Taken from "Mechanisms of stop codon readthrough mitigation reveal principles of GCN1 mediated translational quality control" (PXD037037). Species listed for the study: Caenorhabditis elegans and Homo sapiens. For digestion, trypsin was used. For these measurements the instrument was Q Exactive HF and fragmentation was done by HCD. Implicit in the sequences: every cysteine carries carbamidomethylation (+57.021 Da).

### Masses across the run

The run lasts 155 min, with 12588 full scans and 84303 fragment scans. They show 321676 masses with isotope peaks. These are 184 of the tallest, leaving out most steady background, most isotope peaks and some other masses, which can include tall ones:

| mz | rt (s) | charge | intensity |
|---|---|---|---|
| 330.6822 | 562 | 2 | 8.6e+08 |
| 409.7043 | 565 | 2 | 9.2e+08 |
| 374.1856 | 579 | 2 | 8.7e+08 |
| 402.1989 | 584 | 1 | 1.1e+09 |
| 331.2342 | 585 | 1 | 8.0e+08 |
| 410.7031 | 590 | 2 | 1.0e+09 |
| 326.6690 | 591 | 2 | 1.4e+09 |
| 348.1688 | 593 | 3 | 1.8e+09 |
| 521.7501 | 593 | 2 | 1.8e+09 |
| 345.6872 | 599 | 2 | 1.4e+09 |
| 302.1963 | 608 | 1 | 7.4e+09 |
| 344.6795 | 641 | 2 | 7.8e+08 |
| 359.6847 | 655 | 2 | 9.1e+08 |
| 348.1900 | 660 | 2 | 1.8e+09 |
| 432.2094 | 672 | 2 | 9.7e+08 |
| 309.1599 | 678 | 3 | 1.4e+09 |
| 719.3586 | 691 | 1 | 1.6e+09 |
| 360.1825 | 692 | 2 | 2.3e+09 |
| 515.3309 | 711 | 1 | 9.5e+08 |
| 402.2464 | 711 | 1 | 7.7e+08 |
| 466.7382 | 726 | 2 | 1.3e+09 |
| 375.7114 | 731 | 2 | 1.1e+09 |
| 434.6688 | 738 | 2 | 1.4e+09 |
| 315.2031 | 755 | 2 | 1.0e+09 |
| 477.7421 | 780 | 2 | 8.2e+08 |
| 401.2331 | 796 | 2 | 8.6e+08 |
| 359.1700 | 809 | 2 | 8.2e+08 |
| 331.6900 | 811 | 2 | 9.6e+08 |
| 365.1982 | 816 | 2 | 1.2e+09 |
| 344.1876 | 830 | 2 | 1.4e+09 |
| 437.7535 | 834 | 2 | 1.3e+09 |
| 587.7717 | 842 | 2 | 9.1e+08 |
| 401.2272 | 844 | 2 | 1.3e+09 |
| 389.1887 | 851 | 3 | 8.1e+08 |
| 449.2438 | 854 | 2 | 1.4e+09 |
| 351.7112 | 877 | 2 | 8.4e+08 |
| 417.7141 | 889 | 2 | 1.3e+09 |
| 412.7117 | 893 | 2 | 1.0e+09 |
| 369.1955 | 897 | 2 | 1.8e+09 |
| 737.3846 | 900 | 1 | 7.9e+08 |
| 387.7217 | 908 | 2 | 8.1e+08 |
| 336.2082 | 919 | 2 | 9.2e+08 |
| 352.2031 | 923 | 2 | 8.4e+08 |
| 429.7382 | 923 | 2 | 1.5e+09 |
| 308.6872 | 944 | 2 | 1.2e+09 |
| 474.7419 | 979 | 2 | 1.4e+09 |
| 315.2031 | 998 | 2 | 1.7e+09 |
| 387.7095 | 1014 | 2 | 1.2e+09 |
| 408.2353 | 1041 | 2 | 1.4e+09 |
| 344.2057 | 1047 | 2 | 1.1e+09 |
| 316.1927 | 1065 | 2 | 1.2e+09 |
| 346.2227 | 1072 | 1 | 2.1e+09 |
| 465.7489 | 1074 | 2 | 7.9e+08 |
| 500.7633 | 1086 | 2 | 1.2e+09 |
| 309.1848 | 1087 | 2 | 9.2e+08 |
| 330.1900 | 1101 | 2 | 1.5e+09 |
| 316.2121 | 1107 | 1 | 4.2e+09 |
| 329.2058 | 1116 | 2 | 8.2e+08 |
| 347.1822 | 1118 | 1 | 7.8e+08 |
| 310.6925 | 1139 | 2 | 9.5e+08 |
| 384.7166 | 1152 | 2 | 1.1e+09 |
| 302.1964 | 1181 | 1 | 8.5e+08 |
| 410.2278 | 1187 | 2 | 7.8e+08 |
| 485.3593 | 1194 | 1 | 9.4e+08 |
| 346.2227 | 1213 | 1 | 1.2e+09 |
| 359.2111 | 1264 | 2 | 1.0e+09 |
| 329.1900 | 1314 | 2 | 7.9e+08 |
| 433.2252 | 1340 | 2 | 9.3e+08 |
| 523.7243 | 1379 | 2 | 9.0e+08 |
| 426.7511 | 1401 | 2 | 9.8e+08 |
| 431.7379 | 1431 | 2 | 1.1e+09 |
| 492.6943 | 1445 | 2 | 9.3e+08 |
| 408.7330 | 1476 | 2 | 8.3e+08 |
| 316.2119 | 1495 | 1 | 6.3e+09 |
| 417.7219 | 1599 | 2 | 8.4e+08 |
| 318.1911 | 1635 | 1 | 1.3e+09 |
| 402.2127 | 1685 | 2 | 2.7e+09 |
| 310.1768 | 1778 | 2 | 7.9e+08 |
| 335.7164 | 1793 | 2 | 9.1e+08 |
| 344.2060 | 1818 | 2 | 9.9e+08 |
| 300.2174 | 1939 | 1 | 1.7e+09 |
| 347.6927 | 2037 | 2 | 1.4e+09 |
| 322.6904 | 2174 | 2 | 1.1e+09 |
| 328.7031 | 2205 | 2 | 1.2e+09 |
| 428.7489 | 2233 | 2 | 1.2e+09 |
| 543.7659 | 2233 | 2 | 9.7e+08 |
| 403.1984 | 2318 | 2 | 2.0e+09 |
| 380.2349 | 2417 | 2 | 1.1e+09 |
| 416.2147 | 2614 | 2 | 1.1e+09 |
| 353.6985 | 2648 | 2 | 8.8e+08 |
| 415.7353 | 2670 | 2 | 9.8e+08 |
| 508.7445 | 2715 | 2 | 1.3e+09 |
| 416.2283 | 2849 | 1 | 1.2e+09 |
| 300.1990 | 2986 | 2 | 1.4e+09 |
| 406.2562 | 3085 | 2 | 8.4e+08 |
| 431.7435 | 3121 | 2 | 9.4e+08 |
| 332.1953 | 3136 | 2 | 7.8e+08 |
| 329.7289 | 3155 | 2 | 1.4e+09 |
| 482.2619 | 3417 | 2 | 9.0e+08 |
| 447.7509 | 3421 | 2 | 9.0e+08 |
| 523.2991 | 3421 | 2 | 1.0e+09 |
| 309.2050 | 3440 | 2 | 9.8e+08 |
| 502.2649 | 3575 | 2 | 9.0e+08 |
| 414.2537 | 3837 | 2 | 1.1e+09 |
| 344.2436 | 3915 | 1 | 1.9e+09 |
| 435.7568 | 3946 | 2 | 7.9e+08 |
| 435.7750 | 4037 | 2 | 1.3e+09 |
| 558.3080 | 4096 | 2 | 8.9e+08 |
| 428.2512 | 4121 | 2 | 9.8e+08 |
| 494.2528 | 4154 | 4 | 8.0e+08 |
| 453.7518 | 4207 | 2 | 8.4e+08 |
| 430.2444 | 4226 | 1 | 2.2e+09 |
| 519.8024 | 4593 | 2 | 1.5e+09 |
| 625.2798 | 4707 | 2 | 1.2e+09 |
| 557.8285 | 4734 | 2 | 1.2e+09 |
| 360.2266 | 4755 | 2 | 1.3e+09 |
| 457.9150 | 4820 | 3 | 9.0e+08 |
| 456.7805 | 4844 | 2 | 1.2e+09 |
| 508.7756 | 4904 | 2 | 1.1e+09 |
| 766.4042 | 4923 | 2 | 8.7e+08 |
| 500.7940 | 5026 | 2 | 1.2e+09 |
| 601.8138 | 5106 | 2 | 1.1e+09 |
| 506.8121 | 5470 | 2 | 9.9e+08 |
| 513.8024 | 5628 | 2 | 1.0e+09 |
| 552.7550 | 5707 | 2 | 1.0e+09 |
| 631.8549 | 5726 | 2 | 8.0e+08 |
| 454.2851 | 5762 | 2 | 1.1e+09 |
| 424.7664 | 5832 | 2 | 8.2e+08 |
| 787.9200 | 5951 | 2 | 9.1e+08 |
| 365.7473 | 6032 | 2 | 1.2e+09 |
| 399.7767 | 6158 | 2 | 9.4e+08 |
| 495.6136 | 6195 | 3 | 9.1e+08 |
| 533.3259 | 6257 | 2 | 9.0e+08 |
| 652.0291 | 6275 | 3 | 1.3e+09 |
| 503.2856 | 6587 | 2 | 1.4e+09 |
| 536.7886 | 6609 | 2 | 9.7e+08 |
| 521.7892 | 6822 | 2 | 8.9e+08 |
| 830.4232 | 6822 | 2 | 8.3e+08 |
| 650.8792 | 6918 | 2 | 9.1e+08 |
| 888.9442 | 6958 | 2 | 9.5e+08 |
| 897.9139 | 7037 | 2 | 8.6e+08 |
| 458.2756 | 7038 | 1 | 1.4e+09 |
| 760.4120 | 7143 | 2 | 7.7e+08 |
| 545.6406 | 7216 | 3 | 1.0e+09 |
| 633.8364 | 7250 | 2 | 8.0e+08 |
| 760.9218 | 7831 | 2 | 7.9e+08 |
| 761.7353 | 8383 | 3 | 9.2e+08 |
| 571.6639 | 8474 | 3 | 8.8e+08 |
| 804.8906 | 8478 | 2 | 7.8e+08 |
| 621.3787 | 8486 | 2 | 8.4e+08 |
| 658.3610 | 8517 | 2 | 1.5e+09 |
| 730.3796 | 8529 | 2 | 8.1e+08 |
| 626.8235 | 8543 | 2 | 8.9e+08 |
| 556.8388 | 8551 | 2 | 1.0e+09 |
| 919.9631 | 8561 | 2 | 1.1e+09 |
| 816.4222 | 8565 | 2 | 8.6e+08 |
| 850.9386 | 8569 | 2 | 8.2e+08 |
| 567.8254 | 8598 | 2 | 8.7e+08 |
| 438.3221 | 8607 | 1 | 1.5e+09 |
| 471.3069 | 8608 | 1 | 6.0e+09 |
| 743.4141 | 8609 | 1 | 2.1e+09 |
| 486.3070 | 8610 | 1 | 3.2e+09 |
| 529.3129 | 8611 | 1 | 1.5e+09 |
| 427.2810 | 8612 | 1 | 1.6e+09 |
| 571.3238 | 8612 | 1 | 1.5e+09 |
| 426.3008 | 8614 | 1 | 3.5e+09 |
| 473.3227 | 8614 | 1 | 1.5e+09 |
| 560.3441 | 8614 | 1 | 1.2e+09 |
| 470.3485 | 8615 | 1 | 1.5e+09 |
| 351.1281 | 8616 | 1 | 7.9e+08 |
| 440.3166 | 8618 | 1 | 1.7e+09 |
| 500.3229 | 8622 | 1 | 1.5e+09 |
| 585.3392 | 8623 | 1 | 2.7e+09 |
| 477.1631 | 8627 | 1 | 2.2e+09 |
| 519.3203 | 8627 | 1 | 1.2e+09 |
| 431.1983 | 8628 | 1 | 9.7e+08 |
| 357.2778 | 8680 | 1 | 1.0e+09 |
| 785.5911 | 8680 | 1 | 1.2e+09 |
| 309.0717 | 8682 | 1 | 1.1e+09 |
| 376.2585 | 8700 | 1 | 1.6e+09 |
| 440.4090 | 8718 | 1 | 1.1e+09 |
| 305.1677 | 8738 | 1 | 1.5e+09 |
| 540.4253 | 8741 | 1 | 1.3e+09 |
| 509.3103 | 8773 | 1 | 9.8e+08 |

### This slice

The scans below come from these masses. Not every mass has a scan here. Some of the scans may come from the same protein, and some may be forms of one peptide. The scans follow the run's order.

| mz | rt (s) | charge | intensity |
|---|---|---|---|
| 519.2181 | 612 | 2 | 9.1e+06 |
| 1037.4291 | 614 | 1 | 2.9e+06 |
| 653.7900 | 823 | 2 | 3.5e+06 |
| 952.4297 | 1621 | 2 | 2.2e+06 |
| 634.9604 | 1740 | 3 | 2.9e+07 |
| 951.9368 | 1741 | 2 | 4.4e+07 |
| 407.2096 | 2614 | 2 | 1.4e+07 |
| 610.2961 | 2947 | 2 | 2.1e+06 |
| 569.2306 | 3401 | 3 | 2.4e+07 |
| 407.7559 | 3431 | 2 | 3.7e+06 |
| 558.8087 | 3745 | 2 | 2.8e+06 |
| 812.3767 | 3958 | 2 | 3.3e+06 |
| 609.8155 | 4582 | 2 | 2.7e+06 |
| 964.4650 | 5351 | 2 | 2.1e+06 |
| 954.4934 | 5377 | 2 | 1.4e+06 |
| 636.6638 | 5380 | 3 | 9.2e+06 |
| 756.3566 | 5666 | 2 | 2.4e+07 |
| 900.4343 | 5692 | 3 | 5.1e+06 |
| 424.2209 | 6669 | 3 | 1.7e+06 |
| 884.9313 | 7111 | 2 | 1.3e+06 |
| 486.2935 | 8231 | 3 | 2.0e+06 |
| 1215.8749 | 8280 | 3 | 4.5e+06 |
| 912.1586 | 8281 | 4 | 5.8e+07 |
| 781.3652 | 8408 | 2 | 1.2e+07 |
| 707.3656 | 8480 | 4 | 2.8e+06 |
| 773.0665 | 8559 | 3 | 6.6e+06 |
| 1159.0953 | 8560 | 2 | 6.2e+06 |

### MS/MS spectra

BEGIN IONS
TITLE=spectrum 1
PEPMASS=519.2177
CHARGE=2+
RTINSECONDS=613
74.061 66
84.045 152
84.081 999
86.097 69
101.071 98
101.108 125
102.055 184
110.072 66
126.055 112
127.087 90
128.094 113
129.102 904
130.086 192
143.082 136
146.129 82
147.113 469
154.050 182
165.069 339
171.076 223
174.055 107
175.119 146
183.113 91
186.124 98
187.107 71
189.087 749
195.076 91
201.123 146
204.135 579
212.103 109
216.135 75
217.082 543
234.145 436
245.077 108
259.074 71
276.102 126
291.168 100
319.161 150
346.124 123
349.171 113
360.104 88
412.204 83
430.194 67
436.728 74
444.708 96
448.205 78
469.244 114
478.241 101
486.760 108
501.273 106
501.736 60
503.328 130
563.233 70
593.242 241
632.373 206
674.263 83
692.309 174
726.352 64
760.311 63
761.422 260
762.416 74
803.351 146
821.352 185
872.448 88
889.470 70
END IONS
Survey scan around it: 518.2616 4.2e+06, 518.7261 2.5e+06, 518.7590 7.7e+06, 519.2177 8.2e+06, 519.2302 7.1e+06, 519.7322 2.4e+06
Sequence: SEEVDEDSK [secure]
Annotation: 84.081 [immonium K-17], 129.102 [y1-18], 189.087 [a2], 217.082 [b2], 147.113 [y1], 234.145 [y2], 593.242 [y5], 130.086 [y1-17], 821.352 [y7], 102.055 [immonium E], 692.309 [y6], 84.045 [immonium E-18], 101.108 [immonium K], 346.124 [b3], 349.171 [y3], 360.104 [internal DED], 216.135 [y2-18]

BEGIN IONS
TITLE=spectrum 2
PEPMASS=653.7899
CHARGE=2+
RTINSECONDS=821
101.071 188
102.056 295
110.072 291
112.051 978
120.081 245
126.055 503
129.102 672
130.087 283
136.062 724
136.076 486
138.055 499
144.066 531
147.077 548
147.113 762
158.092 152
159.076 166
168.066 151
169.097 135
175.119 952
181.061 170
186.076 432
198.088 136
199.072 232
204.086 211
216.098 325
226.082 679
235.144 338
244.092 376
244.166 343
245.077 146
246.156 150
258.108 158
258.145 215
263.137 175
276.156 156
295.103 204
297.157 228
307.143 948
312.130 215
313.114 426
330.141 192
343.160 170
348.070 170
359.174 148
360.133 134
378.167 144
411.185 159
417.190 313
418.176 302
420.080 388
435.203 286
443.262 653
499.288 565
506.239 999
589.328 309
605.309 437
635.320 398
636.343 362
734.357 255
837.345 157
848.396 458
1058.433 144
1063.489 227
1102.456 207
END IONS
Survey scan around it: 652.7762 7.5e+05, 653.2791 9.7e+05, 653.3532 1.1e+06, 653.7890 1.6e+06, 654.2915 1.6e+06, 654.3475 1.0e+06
Sequence: ENSQNEVAQCK [secure]
Annotation: 506.239 [y4], 307.143 [y2], 147.113 [y1], 226.082 [b2-18], 129.102 [y1-18], 848.396 [y7], 605.309 [y5], 313.114 [b3-18], 244.092 [b2], 216.098 [a2], 417.190 [y3-18], 418.176 [y3-17], 102.056 [a1], 435.203 [y3], 130.087 [y1-17], 734.357 [y6], 1063.489 [y9], 312.130 [internal NSQ-18], 330.141 [internal NSQ], 101.071 [immonium Q], 343.160 [internal NEV], 360.133 [internal AQC]

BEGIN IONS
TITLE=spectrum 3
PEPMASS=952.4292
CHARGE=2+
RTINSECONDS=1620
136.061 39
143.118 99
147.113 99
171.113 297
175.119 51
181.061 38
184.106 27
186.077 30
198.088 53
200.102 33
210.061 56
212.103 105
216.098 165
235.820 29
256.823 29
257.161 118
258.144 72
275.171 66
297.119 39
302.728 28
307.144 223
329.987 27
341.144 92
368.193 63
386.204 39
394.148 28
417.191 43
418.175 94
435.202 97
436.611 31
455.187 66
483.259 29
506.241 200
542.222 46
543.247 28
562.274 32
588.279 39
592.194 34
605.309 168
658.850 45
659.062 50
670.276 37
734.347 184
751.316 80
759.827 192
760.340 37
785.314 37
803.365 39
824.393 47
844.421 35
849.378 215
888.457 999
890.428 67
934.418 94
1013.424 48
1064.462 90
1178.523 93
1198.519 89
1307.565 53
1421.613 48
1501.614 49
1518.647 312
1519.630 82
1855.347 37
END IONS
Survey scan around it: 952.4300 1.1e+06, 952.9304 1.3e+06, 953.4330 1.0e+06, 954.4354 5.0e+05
Compared with scan 2, the neutral mass is about 597.28 Da heavier. Shared peaks include scan 2's y1, y2, y3, y4, y5 and y6.
Sequence: VASQPNENSQN[+0.9840]EVAQCK [secure]
Annotation: 1518.647 [y13], 171.113 [b2], 307.144 [y2], 849.378 [y7], 506.241 [y4], 759.827 [y13(2+)], 734.347 [y6], 605.309 [y5], 216.098 [internal SQ], 212.103 [internal PN], 147.113 [y1], 143.118 [a2], 435.202 [y3], 418.175 [y3-17], 1178.523 [y10], 341.144 [internal PNE], 1064.462 [y9], 751.316 [y13-17(2+)], 258.144 [b3], 455.187 [internal PNEN], 368.193 [b4-18], 1307.565 [y11], 198.088 [internal SQ-18], 1501.614 [y13-17], 1421.613 [y12], 542.222 [internal PNENS], 417.191 [y3-18], 588.279 [y5-17], 386.204 [b4], 670.276 [internal PNENSQ], 200.102 [internal AQ], 483.259 [b5], 184.106 [internal PN-28]

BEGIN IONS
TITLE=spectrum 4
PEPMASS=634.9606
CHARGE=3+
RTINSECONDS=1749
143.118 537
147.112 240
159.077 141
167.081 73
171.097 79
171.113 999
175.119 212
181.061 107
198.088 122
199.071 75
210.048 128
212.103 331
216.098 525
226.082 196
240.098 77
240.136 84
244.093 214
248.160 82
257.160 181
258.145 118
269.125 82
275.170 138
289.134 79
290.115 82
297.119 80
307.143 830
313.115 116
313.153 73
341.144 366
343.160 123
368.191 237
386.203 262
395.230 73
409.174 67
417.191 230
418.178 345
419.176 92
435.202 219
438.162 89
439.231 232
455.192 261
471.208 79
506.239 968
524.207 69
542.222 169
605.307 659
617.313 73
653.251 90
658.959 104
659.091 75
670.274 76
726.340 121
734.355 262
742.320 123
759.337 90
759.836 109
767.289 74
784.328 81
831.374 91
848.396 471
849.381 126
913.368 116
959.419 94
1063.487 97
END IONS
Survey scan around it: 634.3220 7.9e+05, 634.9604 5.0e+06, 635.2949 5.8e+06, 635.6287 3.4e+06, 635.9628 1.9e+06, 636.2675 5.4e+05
Relative to scan 3, this peptide measures about 0.98 Da lighter. The peaks in common include that scan's b3, b4, y1, y2, y3, y4, y5 and y6. Moved by the same mass, divided by the ion's charge: scan 3's y7 to 848.396, y9 to 1063.487, y13(2+) to 759.337.
Sequence: VASQPNENSQNEVAQCK [secure]
Annotation: 171.113 [b2], 506.239 [y4], 307.143 [y2], 605.307 [y5], 143.118 [a2], 216.098 [internal SQ], 848.396 [y7], 341.144 [internal PNE], 418.178 [y3-17], 212.103 [internal PN], 386.203 [b4], 734.355 [y6], 147.112 [y1], 368.191 [b4-18], 417.191 [y3-18], 435.202 [y3], 244.093 [internal NE], 226.082 [internal NE-18], 542.222 [internal PNENS], 159.077 [internal AS], 343.160 [internal NEV], 198.088 [internal SQ-18], 726.340 [b7], 258.145 [b3], 759.836 [y13(2+) isotope], 1063.487 [y9], 959.419 [y8-17], 831.374 [y7-17], 759.337 [y13(2+)], 240.136 [b3-18], 290.115 [y2-17], 289.134 [y2-18], 670.274 [internal PNENSQ], 313.153 [internal SQP]

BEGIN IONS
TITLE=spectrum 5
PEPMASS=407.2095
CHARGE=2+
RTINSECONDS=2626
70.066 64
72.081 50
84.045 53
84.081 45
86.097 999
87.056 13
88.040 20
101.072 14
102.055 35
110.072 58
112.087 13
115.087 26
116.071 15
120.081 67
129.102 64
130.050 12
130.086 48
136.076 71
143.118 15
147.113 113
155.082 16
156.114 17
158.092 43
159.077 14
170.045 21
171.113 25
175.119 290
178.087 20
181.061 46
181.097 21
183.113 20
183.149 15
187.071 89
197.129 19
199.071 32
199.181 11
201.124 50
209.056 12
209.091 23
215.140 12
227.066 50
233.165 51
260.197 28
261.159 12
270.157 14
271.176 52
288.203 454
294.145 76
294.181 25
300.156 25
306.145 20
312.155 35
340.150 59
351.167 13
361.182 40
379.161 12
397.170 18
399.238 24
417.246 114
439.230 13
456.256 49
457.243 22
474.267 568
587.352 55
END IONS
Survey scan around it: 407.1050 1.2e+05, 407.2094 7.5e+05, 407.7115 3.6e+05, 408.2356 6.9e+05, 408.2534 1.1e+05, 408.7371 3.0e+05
Sequence: [-17.0265]-QDIGEIR [favoured]
Annotation: 86.097 [immonium L/I], 474.267 [y4], 288.203 [y2], 175.119 [y1], 417.246 [y3], 187.071 [internal GE], 340.150 [b3], 587.352 [y5], 84.045 [a1], 271.176 [y2-17], 227.066 [b2], 456.256 [y4-18], 158.092 [y1-17], 102.055 [immonium E], 312.155 [a3], 199.071 [a2], 294.181 [y5(2+)], 300.156 [internal IGE], 171.113 [internal IG], 399.238 [y3-18], 457.243 [y4-17], 88.040 [immonium D], 397.170 [b4], 143.118 [internal IG-28], 101.072 [immonium Q], 159.077 [internal GE-28], 112.087 [immonium R-17], 379.161 [b4-18], 209.056 [b2-18]

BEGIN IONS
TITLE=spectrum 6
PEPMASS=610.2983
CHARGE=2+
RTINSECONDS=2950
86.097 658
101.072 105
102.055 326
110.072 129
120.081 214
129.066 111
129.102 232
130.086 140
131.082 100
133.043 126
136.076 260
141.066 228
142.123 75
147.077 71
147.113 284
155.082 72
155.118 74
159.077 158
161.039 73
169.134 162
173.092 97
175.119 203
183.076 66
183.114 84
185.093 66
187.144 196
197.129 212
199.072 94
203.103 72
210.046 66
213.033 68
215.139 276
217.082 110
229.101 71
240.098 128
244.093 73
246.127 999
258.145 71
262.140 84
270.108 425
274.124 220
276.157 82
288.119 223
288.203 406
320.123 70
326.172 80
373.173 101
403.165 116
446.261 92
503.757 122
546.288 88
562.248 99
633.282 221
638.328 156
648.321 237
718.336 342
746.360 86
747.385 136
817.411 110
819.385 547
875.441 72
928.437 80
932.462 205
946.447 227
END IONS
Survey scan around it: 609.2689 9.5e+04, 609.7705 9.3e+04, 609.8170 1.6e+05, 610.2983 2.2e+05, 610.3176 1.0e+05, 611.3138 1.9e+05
Sequence: ASEITGDEELR [secure]
Annotation: 86.097 [immonium L/I], 819.385 [y7], 270.108 [b3-18], 288.203 [y2], 718.336 [y6], 102.055 [immonium E], 141.066 [b2-18], 288.119 [b3], 932.462 [y8], 175.119 [y1], 159.077 [b2], 131.082 [a2], 546.288 [y4]
Further peaks fit a co-eluting peptide: LTEQVSDAVEK, charge 2, m/z 609.82; its peaks: 147.113 [y1], 215.139 [b2], 276.157 [y2], 446.261 [y4], 648.321 [y6], 747.385 [y7], 875.441 [y8]

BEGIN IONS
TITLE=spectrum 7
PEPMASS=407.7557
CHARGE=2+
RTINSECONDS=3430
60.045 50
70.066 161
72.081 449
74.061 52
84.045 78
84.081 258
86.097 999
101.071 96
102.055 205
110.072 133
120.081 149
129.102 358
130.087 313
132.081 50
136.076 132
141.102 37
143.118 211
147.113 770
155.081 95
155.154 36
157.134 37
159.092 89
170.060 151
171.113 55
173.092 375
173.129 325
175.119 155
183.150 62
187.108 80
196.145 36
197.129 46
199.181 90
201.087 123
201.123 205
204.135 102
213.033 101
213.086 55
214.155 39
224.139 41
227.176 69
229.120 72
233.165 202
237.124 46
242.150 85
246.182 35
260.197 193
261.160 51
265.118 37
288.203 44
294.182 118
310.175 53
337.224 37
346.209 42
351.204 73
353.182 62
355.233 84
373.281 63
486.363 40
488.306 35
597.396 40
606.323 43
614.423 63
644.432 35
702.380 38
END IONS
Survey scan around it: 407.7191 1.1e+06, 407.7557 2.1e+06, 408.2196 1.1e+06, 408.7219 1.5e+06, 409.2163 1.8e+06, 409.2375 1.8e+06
Sequence: AEQLLIK [secure]
Annotation: 86.097 [immonium L/I], 147.113 [y1], 173.092 [a2], 129.102 [y1-18], 130.087 [y1-17], 84.081 [immonium K-17], 102.055 [immonium E], 260.197 [y2], 201.087 [b2], 101.071 [immonium Q], 355.233 [internal QLL], 84.045 [immonium E-18], 373.281 [y3], 614.423 [y5], 597.396 [y5-17], 486.363 [y4]

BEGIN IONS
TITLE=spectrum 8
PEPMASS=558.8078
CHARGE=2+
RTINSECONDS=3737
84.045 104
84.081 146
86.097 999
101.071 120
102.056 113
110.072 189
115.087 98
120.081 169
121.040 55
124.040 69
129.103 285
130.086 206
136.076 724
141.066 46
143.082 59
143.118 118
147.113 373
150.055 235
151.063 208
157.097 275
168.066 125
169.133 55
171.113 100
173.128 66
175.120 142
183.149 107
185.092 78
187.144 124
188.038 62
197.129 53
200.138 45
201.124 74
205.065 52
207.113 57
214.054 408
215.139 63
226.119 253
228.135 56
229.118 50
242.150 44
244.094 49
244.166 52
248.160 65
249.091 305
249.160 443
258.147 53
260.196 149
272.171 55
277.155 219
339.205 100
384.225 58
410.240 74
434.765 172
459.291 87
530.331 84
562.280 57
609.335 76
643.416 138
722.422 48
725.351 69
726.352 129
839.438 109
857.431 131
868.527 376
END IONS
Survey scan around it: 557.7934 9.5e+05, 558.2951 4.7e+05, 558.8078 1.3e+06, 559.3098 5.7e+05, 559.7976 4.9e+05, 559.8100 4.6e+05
Sequence: TM[+15.9949]PQLAAQLK [secure]
Annotation: 86.097 [immonium L/I], 868.527 [y8], 147.113 [y1], 249.091 [b2], 129.103 [y1-18], 130.086 [y1-17], 434.765 [y8(2+)], 260.196 [y2], 84.081 [immonium K-17], 643.416 [y6], 101.071 [immonium Q], 84.045 [immonium Q-17], 339.205 [internal PQL], 459.291 [y4], 530.331 [y5], 185.092 [b2-64], 609.335 [internal PQLAAQ], 410.240 [internal PQLA], 384.225 [internal QLAA]

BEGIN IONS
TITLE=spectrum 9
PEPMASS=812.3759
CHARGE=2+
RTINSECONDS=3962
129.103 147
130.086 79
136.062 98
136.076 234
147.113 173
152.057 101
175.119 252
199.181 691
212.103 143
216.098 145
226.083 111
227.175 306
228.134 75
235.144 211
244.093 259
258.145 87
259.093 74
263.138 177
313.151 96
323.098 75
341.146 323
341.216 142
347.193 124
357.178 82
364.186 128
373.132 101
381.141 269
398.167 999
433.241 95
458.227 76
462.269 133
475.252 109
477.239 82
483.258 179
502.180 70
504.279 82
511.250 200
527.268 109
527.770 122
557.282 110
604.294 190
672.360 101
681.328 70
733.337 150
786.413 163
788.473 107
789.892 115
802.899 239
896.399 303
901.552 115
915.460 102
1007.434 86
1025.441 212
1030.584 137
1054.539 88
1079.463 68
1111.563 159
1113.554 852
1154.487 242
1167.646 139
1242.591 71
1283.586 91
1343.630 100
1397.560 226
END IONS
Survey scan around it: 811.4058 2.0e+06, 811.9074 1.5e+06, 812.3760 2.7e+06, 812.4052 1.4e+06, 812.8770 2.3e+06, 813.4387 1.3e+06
Sequence: LLNEEEYEEQAEK [secure]
Annotation: 199.181 [a2], 227.175 [b2], 896.399 [y7], 1154.487 [y9], 136.076 [immonium Y], 1397.560 [y11], 1025.441 [y8], 604.294 [y5], 147.113 [y1], 733.337 [y6], 129.103 [y1-18], 341.216 [b3], 347.193 [y3], 475.252 [y4], 258.145 [y2-18], 1007.434 [y8-18], 357.178 [internal LNE], 130.086 [y1-17], 458.227 [y4-17], 502.180 [internal NEEE]

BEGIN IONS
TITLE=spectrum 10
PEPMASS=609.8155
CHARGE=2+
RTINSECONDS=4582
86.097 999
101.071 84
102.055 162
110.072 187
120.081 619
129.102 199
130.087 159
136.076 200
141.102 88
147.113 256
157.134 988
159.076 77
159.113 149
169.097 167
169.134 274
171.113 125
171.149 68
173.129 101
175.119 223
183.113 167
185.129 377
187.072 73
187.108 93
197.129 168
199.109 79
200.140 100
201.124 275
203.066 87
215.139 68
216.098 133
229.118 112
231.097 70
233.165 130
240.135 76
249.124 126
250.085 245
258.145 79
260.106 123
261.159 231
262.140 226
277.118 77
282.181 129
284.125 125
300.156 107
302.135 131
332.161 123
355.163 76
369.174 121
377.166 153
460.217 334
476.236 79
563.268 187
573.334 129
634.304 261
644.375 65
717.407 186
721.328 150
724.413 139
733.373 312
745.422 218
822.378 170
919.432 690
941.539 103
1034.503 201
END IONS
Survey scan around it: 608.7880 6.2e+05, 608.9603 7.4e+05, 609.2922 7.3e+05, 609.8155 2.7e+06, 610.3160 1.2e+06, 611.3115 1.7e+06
Sequence: AIDSVVASVDDK [secure]
Annotation: 86.097 [immonium L/I], 157.134 [a2], 185.129 [b2], 733.373 [y7], 634.304 [y6], 147.113 [y1], 262.140 [y2], 1034.503 [y10], 129.102 [y1-18], 563.268 [y5], 130.087 [y1-17], 377.166 [y3], 302.135 [internal DSV], 284.125 [internal DSV-18], 369.174 [b4-18], 300.156 [b3], 258.145 [internal VAS], 476.236 [y4], 240.135 [internal VAS-18]

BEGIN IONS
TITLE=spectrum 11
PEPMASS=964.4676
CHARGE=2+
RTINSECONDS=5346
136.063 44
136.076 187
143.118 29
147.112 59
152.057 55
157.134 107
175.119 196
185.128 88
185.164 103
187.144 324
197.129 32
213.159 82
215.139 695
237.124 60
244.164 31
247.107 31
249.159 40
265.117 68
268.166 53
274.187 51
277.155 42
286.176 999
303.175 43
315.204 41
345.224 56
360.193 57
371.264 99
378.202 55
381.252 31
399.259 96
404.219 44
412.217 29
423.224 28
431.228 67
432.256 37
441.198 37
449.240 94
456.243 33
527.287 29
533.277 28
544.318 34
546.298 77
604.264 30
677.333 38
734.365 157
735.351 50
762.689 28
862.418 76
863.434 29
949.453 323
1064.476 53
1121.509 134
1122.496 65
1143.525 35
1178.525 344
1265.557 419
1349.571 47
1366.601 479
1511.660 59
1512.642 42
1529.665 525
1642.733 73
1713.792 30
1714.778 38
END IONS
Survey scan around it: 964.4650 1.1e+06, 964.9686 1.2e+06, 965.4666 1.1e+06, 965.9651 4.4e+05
Sequence: TLAIYTSGGDSQGMNSAVR [secure]
Annotation: 286.176 [b3], 215.139 [b2], 1529.665 [y15], 1366.601 [y14], 1265.557 [y13], 1178.525 [y12], 187.144 [a2], 949.453 [y9], 175.119 [y1], 136.076 [immonium Y], 734.365 [y7], 1121.509 [y11], 157.134 [internal LA-28], 371.264 [a4], 399.259 [b4], 449.240 [internal AIYT], 185.128 [internal LA], 546.298 [y5], 862.418 [y8], 1642.733 [y16], 265.117 [internal YT], 237.124 [internal YT-28], 1511.660 [y15-18], 360.193 [internal IYT-18], 345.224 [y3], 378.202 [internal IYT], 1064.476 [y10], 268.166 [b3-18], 274.187 [y2], 1349.571 [y14-17], 277.155 [internal IY], 1512.642 [y15-17], 249.159 [internal IY-28], 677.333 [y6], 432.256 [y4], 544.318 [b5-18], 197.129 [b2-18], 381.252 [b4-18], 247.107 [internal YT-18], 1713.792 [y17]

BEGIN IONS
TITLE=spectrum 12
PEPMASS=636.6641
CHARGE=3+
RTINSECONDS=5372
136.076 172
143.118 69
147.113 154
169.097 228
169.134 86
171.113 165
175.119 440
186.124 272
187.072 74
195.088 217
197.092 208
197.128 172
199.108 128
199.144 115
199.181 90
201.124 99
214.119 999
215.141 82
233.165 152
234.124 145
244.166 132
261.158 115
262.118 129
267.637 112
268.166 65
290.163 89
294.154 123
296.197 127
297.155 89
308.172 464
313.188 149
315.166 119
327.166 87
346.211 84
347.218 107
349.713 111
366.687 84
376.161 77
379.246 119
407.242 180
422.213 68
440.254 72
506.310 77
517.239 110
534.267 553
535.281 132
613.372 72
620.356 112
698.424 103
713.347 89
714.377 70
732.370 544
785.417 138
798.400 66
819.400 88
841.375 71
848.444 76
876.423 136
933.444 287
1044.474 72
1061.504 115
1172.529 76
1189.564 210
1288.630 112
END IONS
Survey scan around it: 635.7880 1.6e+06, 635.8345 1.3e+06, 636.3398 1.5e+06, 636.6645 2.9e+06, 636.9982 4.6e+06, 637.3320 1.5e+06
Sequence: VNVLGHVQQGGSPTPFDR [secure]
Annotation: 214.119 [b2], 534.267 [y4], 732.370 [y6], 308.172 [internal LGH], 175.119 [y1], 933.444 [y9], 186.124 [a2], 195.088 [internal GH], 1189.564 [y11], 197.092 [b2-17], 407.242 [internal VLGH], 171.113 [internal LG], 313.188 [b3], 876.423 [y8], 199.108 [internal PT], 294.154 [internal GHV], 1061.504 [y10], 267.637 [y4(2+)], 1288.630 [y12], 620.356 [b6], 517.239 [y4-17], 713.347 [y13(2+)], 819.400 [y7], 366.687 [y6(2+)], 1172.529 [y11-17], 1044.474 [y10-17], 143.118 [internal LG-28], 422.213 [internal GHVQ], 798.400 [y15(2+)]

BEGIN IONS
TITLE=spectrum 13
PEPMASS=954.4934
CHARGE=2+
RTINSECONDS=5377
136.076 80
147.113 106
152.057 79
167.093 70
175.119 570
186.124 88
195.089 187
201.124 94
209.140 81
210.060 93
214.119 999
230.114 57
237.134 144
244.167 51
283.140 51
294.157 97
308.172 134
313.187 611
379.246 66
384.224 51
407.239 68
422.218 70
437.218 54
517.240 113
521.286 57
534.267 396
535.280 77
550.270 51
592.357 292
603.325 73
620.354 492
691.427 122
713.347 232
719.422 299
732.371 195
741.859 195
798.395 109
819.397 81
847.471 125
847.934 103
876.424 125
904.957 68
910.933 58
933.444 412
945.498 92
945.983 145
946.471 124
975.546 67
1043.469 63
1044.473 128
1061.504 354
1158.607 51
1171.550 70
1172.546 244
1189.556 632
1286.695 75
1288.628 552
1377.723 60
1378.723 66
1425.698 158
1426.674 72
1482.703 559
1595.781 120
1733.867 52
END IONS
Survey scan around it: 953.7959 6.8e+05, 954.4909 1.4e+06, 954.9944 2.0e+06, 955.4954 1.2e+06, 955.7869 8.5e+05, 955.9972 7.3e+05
Same neutral mass as scan 12, in a different charge state and at about the same time. Shared peaks include scan 12's y7, y8, y9, y10, y11, y12, y13(2+) and y15(2+).
Sequence: VNVLGHVQQGGSPTPFDR [secure]
Annotation: 214.119 [b2], 1189.556 [y11], 313.187 [b3], 175.119 [y1], 1482.703 [y14], 1288.628 [y12], 620.354 [b6], 933.444 [y9], 534.267 [y4], 1061.504 [y10], 719.422 [b7], 592.357 [a6], 1172.546 [y11-17], 713.347 [y13(2+)], 741.859 [y14(2+)], 732.371 [y6], 195.089 [internal GH], 1425.698 [y13], 945.983 [parent-17(2+)], 237.134 [internal HV], 308.172 [internal LGH], 1044.473 [y10-17], 876.424 [y8], 847.471 [b8], 691.427 [a7], 1595.781 [y15], 517.240 [y4-17], 798.395 [y15(2+)], 847.934 [y16(2+)], 294.157 [internal GHV], 945.498 [parent-18(2+)], 186.124 [a2], 819.397 [y7], 209.140 [internal HV-28], 603.325 [b6-17], 167.093 [internal GH-28], 1171.550 [y11-18], 422.218 [internal GHVQ], 904.957 [y17(2+)], 407.239 [internal VLGH], 975.546 [b9], 437.218 [y3], 1733.867 [b17], 1158.607 [b12-18], 384.224 [internal NVLG]

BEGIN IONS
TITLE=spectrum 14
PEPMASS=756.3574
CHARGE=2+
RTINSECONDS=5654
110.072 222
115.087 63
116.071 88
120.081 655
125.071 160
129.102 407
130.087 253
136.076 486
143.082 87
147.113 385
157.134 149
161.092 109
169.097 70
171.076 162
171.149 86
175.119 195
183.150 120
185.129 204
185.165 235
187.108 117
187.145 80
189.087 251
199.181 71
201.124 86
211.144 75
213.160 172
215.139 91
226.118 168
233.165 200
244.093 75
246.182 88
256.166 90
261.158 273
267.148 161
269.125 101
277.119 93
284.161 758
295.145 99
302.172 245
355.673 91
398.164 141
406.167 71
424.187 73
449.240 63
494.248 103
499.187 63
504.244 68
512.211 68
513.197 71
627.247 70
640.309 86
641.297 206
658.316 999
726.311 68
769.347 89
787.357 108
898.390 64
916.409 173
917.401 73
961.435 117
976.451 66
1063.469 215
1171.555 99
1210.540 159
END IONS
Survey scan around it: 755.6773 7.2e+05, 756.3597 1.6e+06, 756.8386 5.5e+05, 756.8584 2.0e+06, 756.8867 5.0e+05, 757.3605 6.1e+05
Sequence: STIFFEEPGNENK [secure]
Annotation: 658.316 [y6], 284.161 [b3-18], 120.081 [immonium F], 129.102 [y1-18], 147.113 [y1], 261.158 [y2], 130.087 [y1-17], 189.087 [b2], 302.172 [b3], 1063.469 [y9], 641.297 [y6-17], 916.409 [y8], 171.076 [b2-18], 267.148 [internal FF-28], 1210.540 [y10], 161.092 [a2], 787.357 [y7], 269.125 [internal PGN], 295.145 [internal FF], 277.119 [internal FE], 215.139 [internal TI], 769.347 [y7-18], 640.309 [y6-18], 187.145 [internal TI-28], 244.093 [internal NE], 424.187 [internal FFE], 504.244 [y4], 512.211 [internal PGNEN], 898.390 [y8-18], 449.240 [b4]

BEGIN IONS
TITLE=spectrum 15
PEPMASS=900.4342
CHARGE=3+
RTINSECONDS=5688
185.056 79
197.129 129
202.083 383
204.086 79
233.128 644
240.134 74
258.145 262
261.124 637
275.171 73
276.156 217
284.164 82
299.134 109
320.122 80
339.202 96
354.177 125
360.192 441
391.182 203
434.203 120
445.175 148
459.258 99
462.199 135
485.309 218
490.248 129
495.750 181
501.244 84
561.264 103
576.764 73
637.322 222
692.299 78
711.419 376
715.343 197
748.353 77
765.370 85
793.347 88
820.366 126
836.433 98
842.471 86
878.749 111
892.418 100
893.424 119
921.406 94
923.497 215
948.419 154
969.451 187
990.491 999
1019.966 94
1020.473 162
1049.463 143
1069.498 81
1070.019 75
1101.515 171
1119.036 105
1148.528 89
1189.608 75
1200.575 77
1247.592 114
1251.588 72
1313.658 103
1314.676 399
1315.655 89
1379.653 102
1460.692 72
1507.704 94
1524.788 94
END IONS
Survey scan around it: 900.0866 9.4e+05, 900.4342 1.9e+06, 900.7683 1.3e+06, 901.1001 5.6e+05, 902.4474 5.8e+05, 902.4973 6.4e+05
Sequence: SNPYVVTPNHEDVQQPGAQFVDEK as its M+1 isotope [secure]
Annotation: 990.491 [y9], 360.192 [internal PYV], 202.083 [b2], 258.145 [y2-18], 637.322 [y5], 276.156 [y2], 391.182 [y3], 969.451 [y17(2+)], 495.750 [y9(2+)], 1101.515 [y10-17], 1020.473 [y18(2+) isotope], 445.175 [b4-17], 462.199 [b4], 490.248 [y4], 354.177 [internal QQP], 434.203 [a4], 893.424 [y8], 299.134 [b3], 1119.036 [y20(2+)], 561.264 [b5], 459.258 [internal PYVV], 1019.966 [y18(2+)], 765.370 [y6], 501.244 [internal PGAQF], 1069.498 [y19(2+)], 185.056 [b2-17], 692.299 [internal PNHEDV], 748.353 [y6-17], 1200.575 [y21(2+)], 1460.692 [y13]

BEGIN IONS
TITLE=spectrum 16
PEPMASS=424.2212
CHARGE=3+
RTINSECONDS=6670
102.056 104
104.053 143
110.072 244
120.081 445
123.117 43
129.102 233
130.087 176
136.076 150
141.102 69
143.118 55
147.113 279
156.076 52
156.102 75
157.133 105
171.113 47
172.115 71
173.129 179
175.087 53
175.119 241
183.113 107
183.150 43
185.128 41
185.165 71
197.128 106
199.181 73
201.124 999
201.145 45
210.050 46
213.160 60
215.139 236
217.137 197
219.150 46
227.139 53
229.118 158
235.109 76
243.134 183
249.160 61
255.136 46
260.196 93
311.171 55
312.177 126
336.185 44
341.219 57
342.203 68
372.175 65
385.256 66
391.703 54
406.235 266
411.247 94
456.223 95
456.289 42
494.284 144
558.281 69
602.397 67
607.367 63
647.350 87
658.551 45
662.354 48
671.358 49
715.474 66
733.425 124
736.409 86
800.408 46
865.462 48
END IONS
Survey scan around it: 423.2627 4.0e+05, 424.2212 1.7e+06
Sequence: DLLEEIM[+15.9949]VHR [secure]
Annotation: 201.124 [a2], 110.072 [immonium H], 175.119 [y1], 229.118 [b2], 494.284 [y4-64], 104.053 [immonium M], 312.177 [y2], 102.056 [immonium E], 456.223 [y7-18(2+)], 411.247 [y3], 736.409 [y6-64], 558.281 [y4], 342.203 [b3], 372.175 [internal LEE], 607.367 [y5-64], 391.703 [y6-18(2+)], 800.408 [y6], 336.185 [y5(2+)]

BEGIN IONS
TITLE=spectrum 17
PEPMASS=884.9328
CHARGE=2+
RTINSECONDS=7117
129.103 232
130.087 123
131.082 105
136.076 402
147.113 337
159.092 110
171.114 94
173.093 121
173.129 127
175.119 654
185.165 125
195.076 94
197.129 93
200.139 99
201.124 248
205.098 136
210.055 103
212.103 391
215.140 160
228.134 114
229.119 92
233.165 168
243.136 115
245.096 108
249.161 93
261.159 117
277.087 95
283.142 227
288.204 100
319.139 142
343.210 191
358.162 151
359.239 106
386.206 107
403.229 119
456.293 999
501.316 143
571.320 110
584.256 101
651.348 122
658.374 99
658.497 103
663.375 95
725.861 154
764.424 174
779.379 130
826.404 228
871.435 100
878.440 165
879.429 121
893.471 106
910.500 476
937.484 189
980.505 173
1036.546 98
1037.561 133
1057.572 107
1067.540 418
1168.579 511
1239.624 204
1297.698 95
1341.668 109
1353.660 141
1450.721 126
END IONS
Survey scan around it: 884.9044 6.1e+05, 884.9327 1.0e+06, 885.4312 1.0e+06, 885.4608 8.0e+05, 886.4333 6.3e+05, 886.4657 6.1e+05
Sequence: FGNPNATSSEIYEALR [secure]
Annotation: 175.119 [y1], 1168.579 [y10], 1067.540 [y9], 136.076 [immonium Y], 283.142 [internal PNA], 1239.624 [y11], 764.424 [y6], 980.505 [y8], 725.861 [y13(2+)], 319.139 [b3], 1353.660 [y12], 205.098 [b2], 1450.721 [y13], 651.348 [y5], 359.239 [y3], 893.471 [y7], 584.256 [b6-17], 288.204 [y2]

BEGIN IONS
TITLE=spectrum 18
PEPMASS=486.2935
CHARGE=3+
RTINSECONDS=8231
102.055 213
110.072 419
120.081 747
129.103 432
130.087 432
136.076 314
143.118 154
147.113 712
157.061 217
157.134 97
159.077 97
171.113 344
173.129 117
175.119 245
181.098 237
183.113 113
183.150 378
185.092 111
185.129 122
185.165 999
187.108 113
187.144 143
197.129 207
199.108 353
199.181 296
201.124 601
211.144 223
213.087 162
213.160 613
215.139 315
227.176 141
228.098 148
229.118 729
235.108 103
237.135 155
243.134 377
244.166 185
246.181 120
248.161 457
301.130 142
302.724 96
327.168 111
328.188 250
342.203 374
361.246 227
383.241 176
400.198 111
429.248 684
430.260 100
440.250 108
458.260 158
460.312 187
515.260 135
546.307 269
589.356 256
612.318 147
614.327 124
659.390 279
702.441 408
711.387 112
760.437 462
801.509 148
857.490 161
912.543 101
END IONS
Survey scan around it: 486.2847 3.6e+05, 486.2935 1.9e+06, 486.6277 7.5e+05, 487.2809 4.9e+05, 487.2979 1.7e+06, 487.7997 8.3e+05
Sequence: IVSSAPTVLEVITK [secure]
Annotation: 185.165 [a2], 147.113 [y1], 213.160 [b2], 248.161 [y2], 130.087 [y1-17], 129.103 [y1-18], 702.441 [y6], 342.203 [internal VLE], 589.356 [y5], 361.246 [y3], 102.055 [immonium E], 460.312 [y4], 458.260 [b5], 801.509 [y7], 440.250 [b5-18]

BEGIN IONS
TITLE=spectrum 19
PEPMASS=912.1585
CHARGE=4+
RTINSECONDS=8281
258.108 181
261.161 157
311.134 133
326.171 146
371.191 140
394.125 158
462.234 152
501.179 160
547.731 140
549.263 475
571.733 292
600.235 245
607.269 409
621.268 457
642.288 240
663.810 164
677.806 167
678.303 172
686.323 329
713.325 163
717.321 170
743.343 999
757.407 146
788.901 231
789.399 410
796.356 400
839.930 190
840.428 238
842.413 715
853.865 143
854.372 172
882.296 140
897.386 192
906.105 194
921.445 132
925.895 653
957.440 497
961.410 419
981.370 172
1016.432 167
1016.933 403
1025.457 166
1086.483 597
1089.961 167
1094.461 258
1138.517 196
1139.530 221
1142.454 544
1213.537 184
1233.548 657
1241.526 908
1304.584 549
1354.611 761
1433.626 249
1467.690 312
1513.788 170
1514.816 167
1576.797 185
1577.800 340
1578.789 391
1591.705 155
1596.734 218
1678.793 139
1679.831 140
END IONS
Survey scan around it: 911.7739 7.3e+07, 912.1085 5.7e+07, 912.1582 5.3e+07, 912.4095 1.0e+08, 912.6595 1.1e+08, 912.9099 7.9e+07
Sequence: FLDEHPGGCEVLLEQAGSDGTEAFEDVGHSTDAR [secure]
Annotation: 743.343 [y7], 1241.526 [b11], 1354.611 [b12], 842.413 [y8], 1233.548 [y11], 925.895 [y18(2+)], 1086.483 [y10], 1304.584 [y12], 1142.454 [b10], 957.440 [y9], 549.263 [y5], 621.268 [b11(2+)], 961.410 [y19(2+)], 1016.933 [y20-17(2+)], 796.356 [b7], 686.323 [y6], 1467.690 [b13], 571.733 [b10(2+)], 1433.626 [y13], 642.288 [b5], 1596.734 [b14], 897.386 [y17(2+)], 1213.537 [a11], 258.108 [internal EQ], 678.303 [b12(2+) isotope], 854.372 [y16(2+) isotope], 717.321 [y13(2+)], 1016.432 [y20-18(2+)], 1089.961 [y21(2+)], 677.806 [b12(2+)], 501.179 [internal PGGCE], 261.161 [b2], 1591.705 [y15], 462.234 [y4], 853.865 [y16(2+)], 371.191 [internal LEQ]

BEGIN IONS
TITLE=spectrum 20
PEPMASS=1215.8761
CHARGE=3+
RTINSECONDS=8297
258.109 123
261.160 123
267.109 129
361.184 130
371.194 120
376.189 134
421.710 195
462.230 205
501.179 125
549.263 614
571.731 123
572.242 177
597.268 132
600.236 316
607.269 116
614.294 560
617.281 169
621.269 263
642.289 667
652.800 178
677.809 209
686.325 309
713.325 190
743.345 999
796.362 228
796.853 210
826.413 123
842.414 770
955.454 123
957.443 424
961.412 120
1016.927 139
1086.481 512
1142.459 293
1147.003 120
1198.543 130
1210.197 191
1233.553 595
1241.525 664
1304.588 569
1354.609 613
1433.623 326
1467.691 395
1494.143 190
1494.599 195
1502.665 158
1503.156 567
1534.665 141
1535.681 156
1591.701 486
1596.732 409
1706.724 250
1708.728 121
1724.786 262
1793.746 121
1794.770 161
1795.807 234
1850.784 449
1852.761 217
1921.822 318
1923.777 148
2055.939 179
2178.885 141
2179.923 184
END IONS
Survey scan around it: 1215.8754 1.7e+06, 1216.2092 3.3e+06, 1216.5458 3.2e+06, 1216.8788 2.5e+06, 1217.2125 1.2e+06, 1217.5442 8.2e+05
The same neutral mass as scan 19, at another charge and at about the same time. Recurring here: scan 19's y8, y9, y10, y11, y12, y13, y15 and y19(2+).
Sequence: FLDEHPGGCEVLLEQAGSDGTEAFEDVGHSTDAR [secure]
Annotation: 743.345 [y7], 842.414 [y8], 642.289 [b5], 1241.525 [b11], 549.263 [y5], 1354.609 [b12], 1233.553 [y11], 1304.588 [y12], 614.294 [a5], 1086.481 [y10], 1591.701 [y15], 1850.784 [y18], 957.443 [y9], 1596.732 [b14], 1467.691 [b13], 1433.623 [y13], 1921.822 [y19], 686.325 [y6], 1142.459 [b10], 621.269 [b11(2+)], 1724.786 [b15], 1706.724 [y16], 796.362 [b7], 677.809 [b12(2+)], 462.230 [y4], 421.710 [y8(2+)], 1210.197 [parent-17(3+)], 1494.143 [y29-17(2+)], 652.800 [y12(2+)], 617.281 [y11(2+)], 1502.665 [y29(2+)], 1535.681 [y14 isotope], 1534.665 [y14], 1016.927 [y20-17(2+)], 376.189 [b3], 361.184 [y3], 267.109 [internal EH], 501.179 [internal PGGCE], 258.109 [internal EQ], 571.731 [b10(2+)], 261.160 [b2], 1793.746 [y17], 961.412 [y19(2+)], 371.194 [internal LEQ]

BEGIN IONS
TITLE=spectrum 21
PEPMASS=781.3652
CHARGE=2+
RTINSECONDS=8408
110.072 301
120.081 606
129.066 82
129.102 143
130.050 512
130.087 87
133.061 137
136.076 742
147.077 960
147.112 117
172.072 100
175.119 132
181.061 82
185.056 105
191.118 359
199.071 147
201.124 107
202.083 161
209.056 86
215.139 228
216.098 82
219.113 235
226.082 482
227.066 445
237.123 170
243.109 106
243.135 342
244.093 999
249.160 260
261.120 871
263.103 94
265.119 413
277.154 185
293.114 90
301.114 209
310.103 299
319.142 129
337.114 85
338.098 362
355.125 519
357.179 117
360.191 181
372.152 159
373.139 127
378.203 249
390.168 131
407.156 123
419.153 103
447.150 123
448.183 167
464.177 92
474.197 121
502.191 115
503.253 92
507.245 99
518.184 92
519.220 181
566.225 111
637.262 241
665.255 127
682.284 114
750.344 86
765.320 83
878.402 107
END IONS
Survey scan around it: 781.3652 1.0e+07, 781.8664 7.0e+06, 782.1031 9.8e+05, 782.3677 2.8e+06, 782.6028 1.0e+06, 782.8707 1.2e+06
Sequence: AFGNEYITYIENQ [secure]
Annotation: 244.093 [y2-17], 147.077 [y1], 261.120 [y2], 136.076 [immonium Y], 120.081 [immonium F], 130.050 [y1-17], 265.119 [internal TY], 191.118 [a2], 243.135 [internal IE], 249.160 [internal YI-28], 378.203 [internal YIT], 219.113 [b2], 215.139 [internal IT], 301.114 [internal GNE], 277.154 [internal YI], 360.191 [internal YIT-18], 519.220 [b5], 237.123 [internal TY-28], 448.183 [internal FGNE], 372.152 [y3-18], 319.142 [internal FGN], 373.139 [y3-17], 665.255 [b6-17], 407.156 [internal NEY], 357.179 [internal IEN], 502.191 [b5-17], 682.284 [b6], 878.402 [b8-18], 243.109 [y2-18], 172.072 [internal GN], 507.245 [internal EYIT], 464.177 [internal GNEY], 293.114 [internal EY], 129.066 [y1-18]

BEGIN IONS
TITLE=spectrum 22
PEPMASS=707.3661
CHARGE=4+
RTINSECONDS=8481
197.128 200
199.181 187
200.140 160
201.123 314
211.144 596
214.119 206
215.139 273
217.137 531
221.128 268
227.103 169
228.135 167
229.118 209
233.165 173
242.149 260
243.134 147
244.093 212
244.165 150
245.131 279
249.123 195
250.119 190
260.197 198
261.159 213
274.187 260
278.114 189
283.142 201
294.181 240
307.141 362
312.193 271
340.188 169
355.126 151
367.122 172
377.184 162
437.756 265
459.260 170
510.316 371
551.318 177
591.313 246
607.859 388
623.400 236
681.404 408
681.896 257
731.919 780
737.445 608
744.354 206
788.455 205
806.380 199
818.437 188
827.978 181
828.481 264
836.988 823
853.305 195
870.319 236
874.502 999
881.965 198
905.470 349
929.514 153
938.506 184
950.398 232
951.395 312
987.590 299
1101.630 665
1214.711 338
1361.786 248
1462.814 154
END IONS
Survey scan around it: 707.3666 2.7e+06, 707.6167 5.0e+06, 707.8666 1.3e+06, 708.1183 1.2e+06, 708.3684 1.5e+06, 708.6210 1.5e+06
Sequence: GGGYEENYVNAPLTFLNIHNIHVVR [secure]
Annotation: 874.502 [y7], 836.988 [y14(2+)], 731.919 [y12(2+)], 1101.630 [y9], 737.445 [y6], 211.144 [internal PL], 681.404 [y11(2+)], 607.859 [y10(2+)], 510.316 [y4], 1214.711 [y10], 951.395 [b9-18], 987.590 [y8], 215.139 [internal LT], 312.193 [internal PLT], 221.128 [internal TF-28], 437.756 [y7(2+)], 828.481 [y14-17(2+)], 274.187 [y2], 1361.786 [y11], 294.181 [internal PLT-18], 870.319 [b8], 623.400 [y5], 261.159 [internal FL], 244.093 [internal EN], 214.119 [internal VN], 788.455 [y13(2+)], 283.142 [internal NAP], 197.128 [internal LT-18], 249.123 [internal TF], 853.305 [b8-17], 250.119 [internal NY-28], 278.114 [internal NY], 827.978 [y14-18(2+)], 551.318 [y9(2+)], 233.165 [internal FL-28], 459.260 [internal PLTF], 228.135 [internal LN], 377.184 [internal NYV], 200.140 [internal LN-28], 1462.814 [y12], 929.514 [y16(2+)]

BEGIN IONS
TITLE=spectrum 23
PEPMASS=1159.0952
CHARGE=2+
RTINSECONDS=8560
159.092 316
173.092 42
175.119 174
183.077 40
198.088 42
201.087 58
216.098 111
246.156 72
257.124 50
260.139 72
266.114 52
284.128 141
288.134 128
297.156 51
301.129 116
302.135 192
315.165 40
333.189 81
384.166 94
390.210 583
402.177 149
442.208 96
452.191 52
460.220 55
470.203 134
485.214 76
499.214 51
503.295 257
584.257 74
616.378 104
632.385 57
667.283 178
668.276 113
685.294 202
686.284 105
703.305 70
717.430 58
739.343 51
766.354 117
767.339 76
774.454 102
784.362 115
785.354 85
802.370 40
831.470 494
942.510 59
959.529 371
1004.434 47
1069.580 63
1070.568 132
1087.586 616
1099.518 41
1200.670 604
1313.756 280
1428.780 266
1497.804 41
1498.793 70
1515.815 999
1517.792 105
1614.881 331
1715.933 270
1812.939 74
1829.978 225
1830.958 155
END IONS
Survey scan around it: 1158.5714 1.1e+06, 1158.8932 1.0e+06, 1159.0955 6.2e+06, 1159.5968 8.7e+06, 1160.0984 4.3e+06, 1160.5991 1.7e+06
Sequence: EATWNTVSDIIQQGGTIIGSAR [secure]
Annotation: 1515.815 [y15], 1087.586 [y11], 1200.670 [y12], 390.210 [y4], 831.470 [y9], 959.529 [y10], 1614.881 [y16], 159.092 [immonium W], 1313.756 [y13], 1715.933 [y17], 1428.780 [y14], 503.295 [y5], 1829.978 [y18], 685.294 [b6-18], 302.135 [b3], 175.119 [y1], 402.177 [internal TWN], 284.128 [b3-18], 470.203 [b4-18], 1070.568 [y11-17], 288.134 [internal TW], 301.129 [internal WN], 784.362 [b7-18], 216.098 [internal NT], 686.284 [b6-17], 616.378 [y6], 774.454 [y8], 384.166 [internal TWN-18], 785.354 [b7-17], 333.189 [y3], 1812.939 [y18-17], 246.156 [y2], 260.139 [internal TW-28], 703.305 [b6], 1498.793 [y15-17], 1069.580 [y11-18], 942.510 [y10-17], 717.430 [y7], 201.087 [b2], 297.156 [internal NTV-18], 257.124 [internal QQ], 1004.434 [b9], 198.088 [internal NT-18], 173.092 [a2], 1497.804 [y15-18], 802.370 [b7], 315.165 [internal NTV], 183.077 [b2-18]

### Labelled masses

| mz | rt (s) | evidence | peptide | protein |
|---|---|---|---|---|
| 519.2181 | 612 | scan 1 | SEEVDEDSK | IBR domain-containing protein (Q966A5) |
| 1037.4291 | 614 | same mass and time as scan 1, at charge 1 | SEEVDEDSK | IBR domain-containing protein (Q966A5) |
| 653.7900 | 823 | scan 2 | ENSQNEVAQCK | C08F11.12 (or a close relative) |
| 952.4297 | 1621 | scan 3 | VASQPNENSQN[+0.9840]EVAQCK | C08F11.12 (or a close relative) |
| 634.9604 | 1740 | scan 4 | VASQPNENSQNEVAQCK | C08F11.12 (or a close relative) |
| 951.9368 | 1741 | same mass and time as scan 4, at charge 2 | VASQPNENSQNEVAQCK | C08F11.12 (or a close relative) |
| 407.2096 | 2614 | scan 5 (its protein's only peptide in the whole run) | [-17.0265]-QDIGEIR (uncertain) | NUP210L, if the peptide is right (rests on one peptide) |
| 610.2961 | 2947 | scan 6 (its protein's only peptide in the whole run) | ASEITGDEELR | fpn-1.1 (rests on one peptide) |
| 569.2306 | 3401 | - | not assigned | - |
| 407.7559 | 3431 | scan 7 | AEQLLIK | IBR domain-containing protein (Q966A5) |
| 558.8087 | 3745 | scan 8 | TM[+15.9949]PQLAAQLK | pfk-1.1 |
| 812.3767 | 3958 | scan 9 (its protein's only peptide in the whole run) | LLNEEEYEEQAEK | nemp-1 (rests on one peptide) |
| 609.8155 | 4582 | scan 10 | AIDSVVASVDDK | IBR domain-containing protein (Q966A5) |
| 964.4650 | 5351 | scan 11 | TLAIYTSGGDSQGMNSAVR | pfk-1.1 |
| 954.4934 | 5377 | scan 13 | VNVLGHVQQGGSPTPFDR | pfk-1.1 |
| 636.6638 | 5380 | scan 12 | VNVLGHVQQGGSPTPFDR | pfk-1.1 |
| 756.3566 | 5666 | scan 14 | STIFFEEPGNENK | IBR domain-containing protein (Q966A5) |
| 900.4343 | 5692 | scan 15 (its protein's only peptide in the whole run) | SNPYVVTPNHEDVQQPGAQFVDEK as its M+1 isotope | mtm-1 (rests on one peptide) |
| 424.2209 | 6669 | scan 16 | DLLEEIM[+15.9949]VHR | IBR domain-containing protein (Q966A5) |
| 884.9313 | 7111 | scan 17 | FGNPNATSSEIYEALR | pgp-8 |
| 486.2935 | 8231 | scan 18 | IVSSAPTVLEVITK | IBR domain-containing protein (Q966A5) |
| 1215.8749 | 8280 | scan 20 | FLDEHPGGCEVLLEQAGSDGTEAFEDVGHSTDAR | cytb-5.1 |
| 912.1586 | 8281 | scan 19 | FLDEHPGGCEVLLEQAGSDGTEAFEDVGHSTDAR | cytb-5.1 |
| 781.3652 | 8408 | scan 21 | AFGNEYITYIENQ | C08F11.12 (or a close relative) |
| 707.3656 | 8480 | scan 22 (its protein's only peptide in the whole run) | GGGYEENYVNAPLTFLNIHNIHVVR | mtm-1 (rests on one peptide) |
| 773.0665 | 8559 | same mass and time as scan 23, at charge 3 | EATWNTVSDIIQQGGTIIGSAR | pfk-1.1 |
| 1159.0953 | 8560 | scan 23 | EATWNTVSDIIQQGGTIIGSAR | pfk-1.1 |

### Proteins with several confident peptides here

- Scans 1, 7, 10, 14, 16 and 18: 6 peptides of IBR domain-containing protein (CELE_Y58A7A.4, Q966A5). These scans cover residues 208-216, 436-449, 632-644, 808-814, 853-862 and 887-898 of its 904 residues.
- Scans 2, 3, 4 and 21: 3 peptides of UPF0375 protein C08F11.12 (C08F11.12, Q9U3R0). These scans cover residues 72-88 and 105-117 of its 117 residues. Each could also come from a close relative.
- Scans 8, 11, 12, 13 and 23: 4 peptides of ATP-dependent 6-phosphofructokinase 1 (pfk-1.1, Q9TZL8). These scans cover residues 47-65, 97-118, 512-521 and 691-708 of its 814 residues.
- Scans 15 and 22: 2 peptides of Phosphatidylinositol-3,5-bisphosphate 3-phosphatase mtm-1 (mtm-1, Q9N589). These scans cover residues 297-321 and 546-569 of its 588 residues.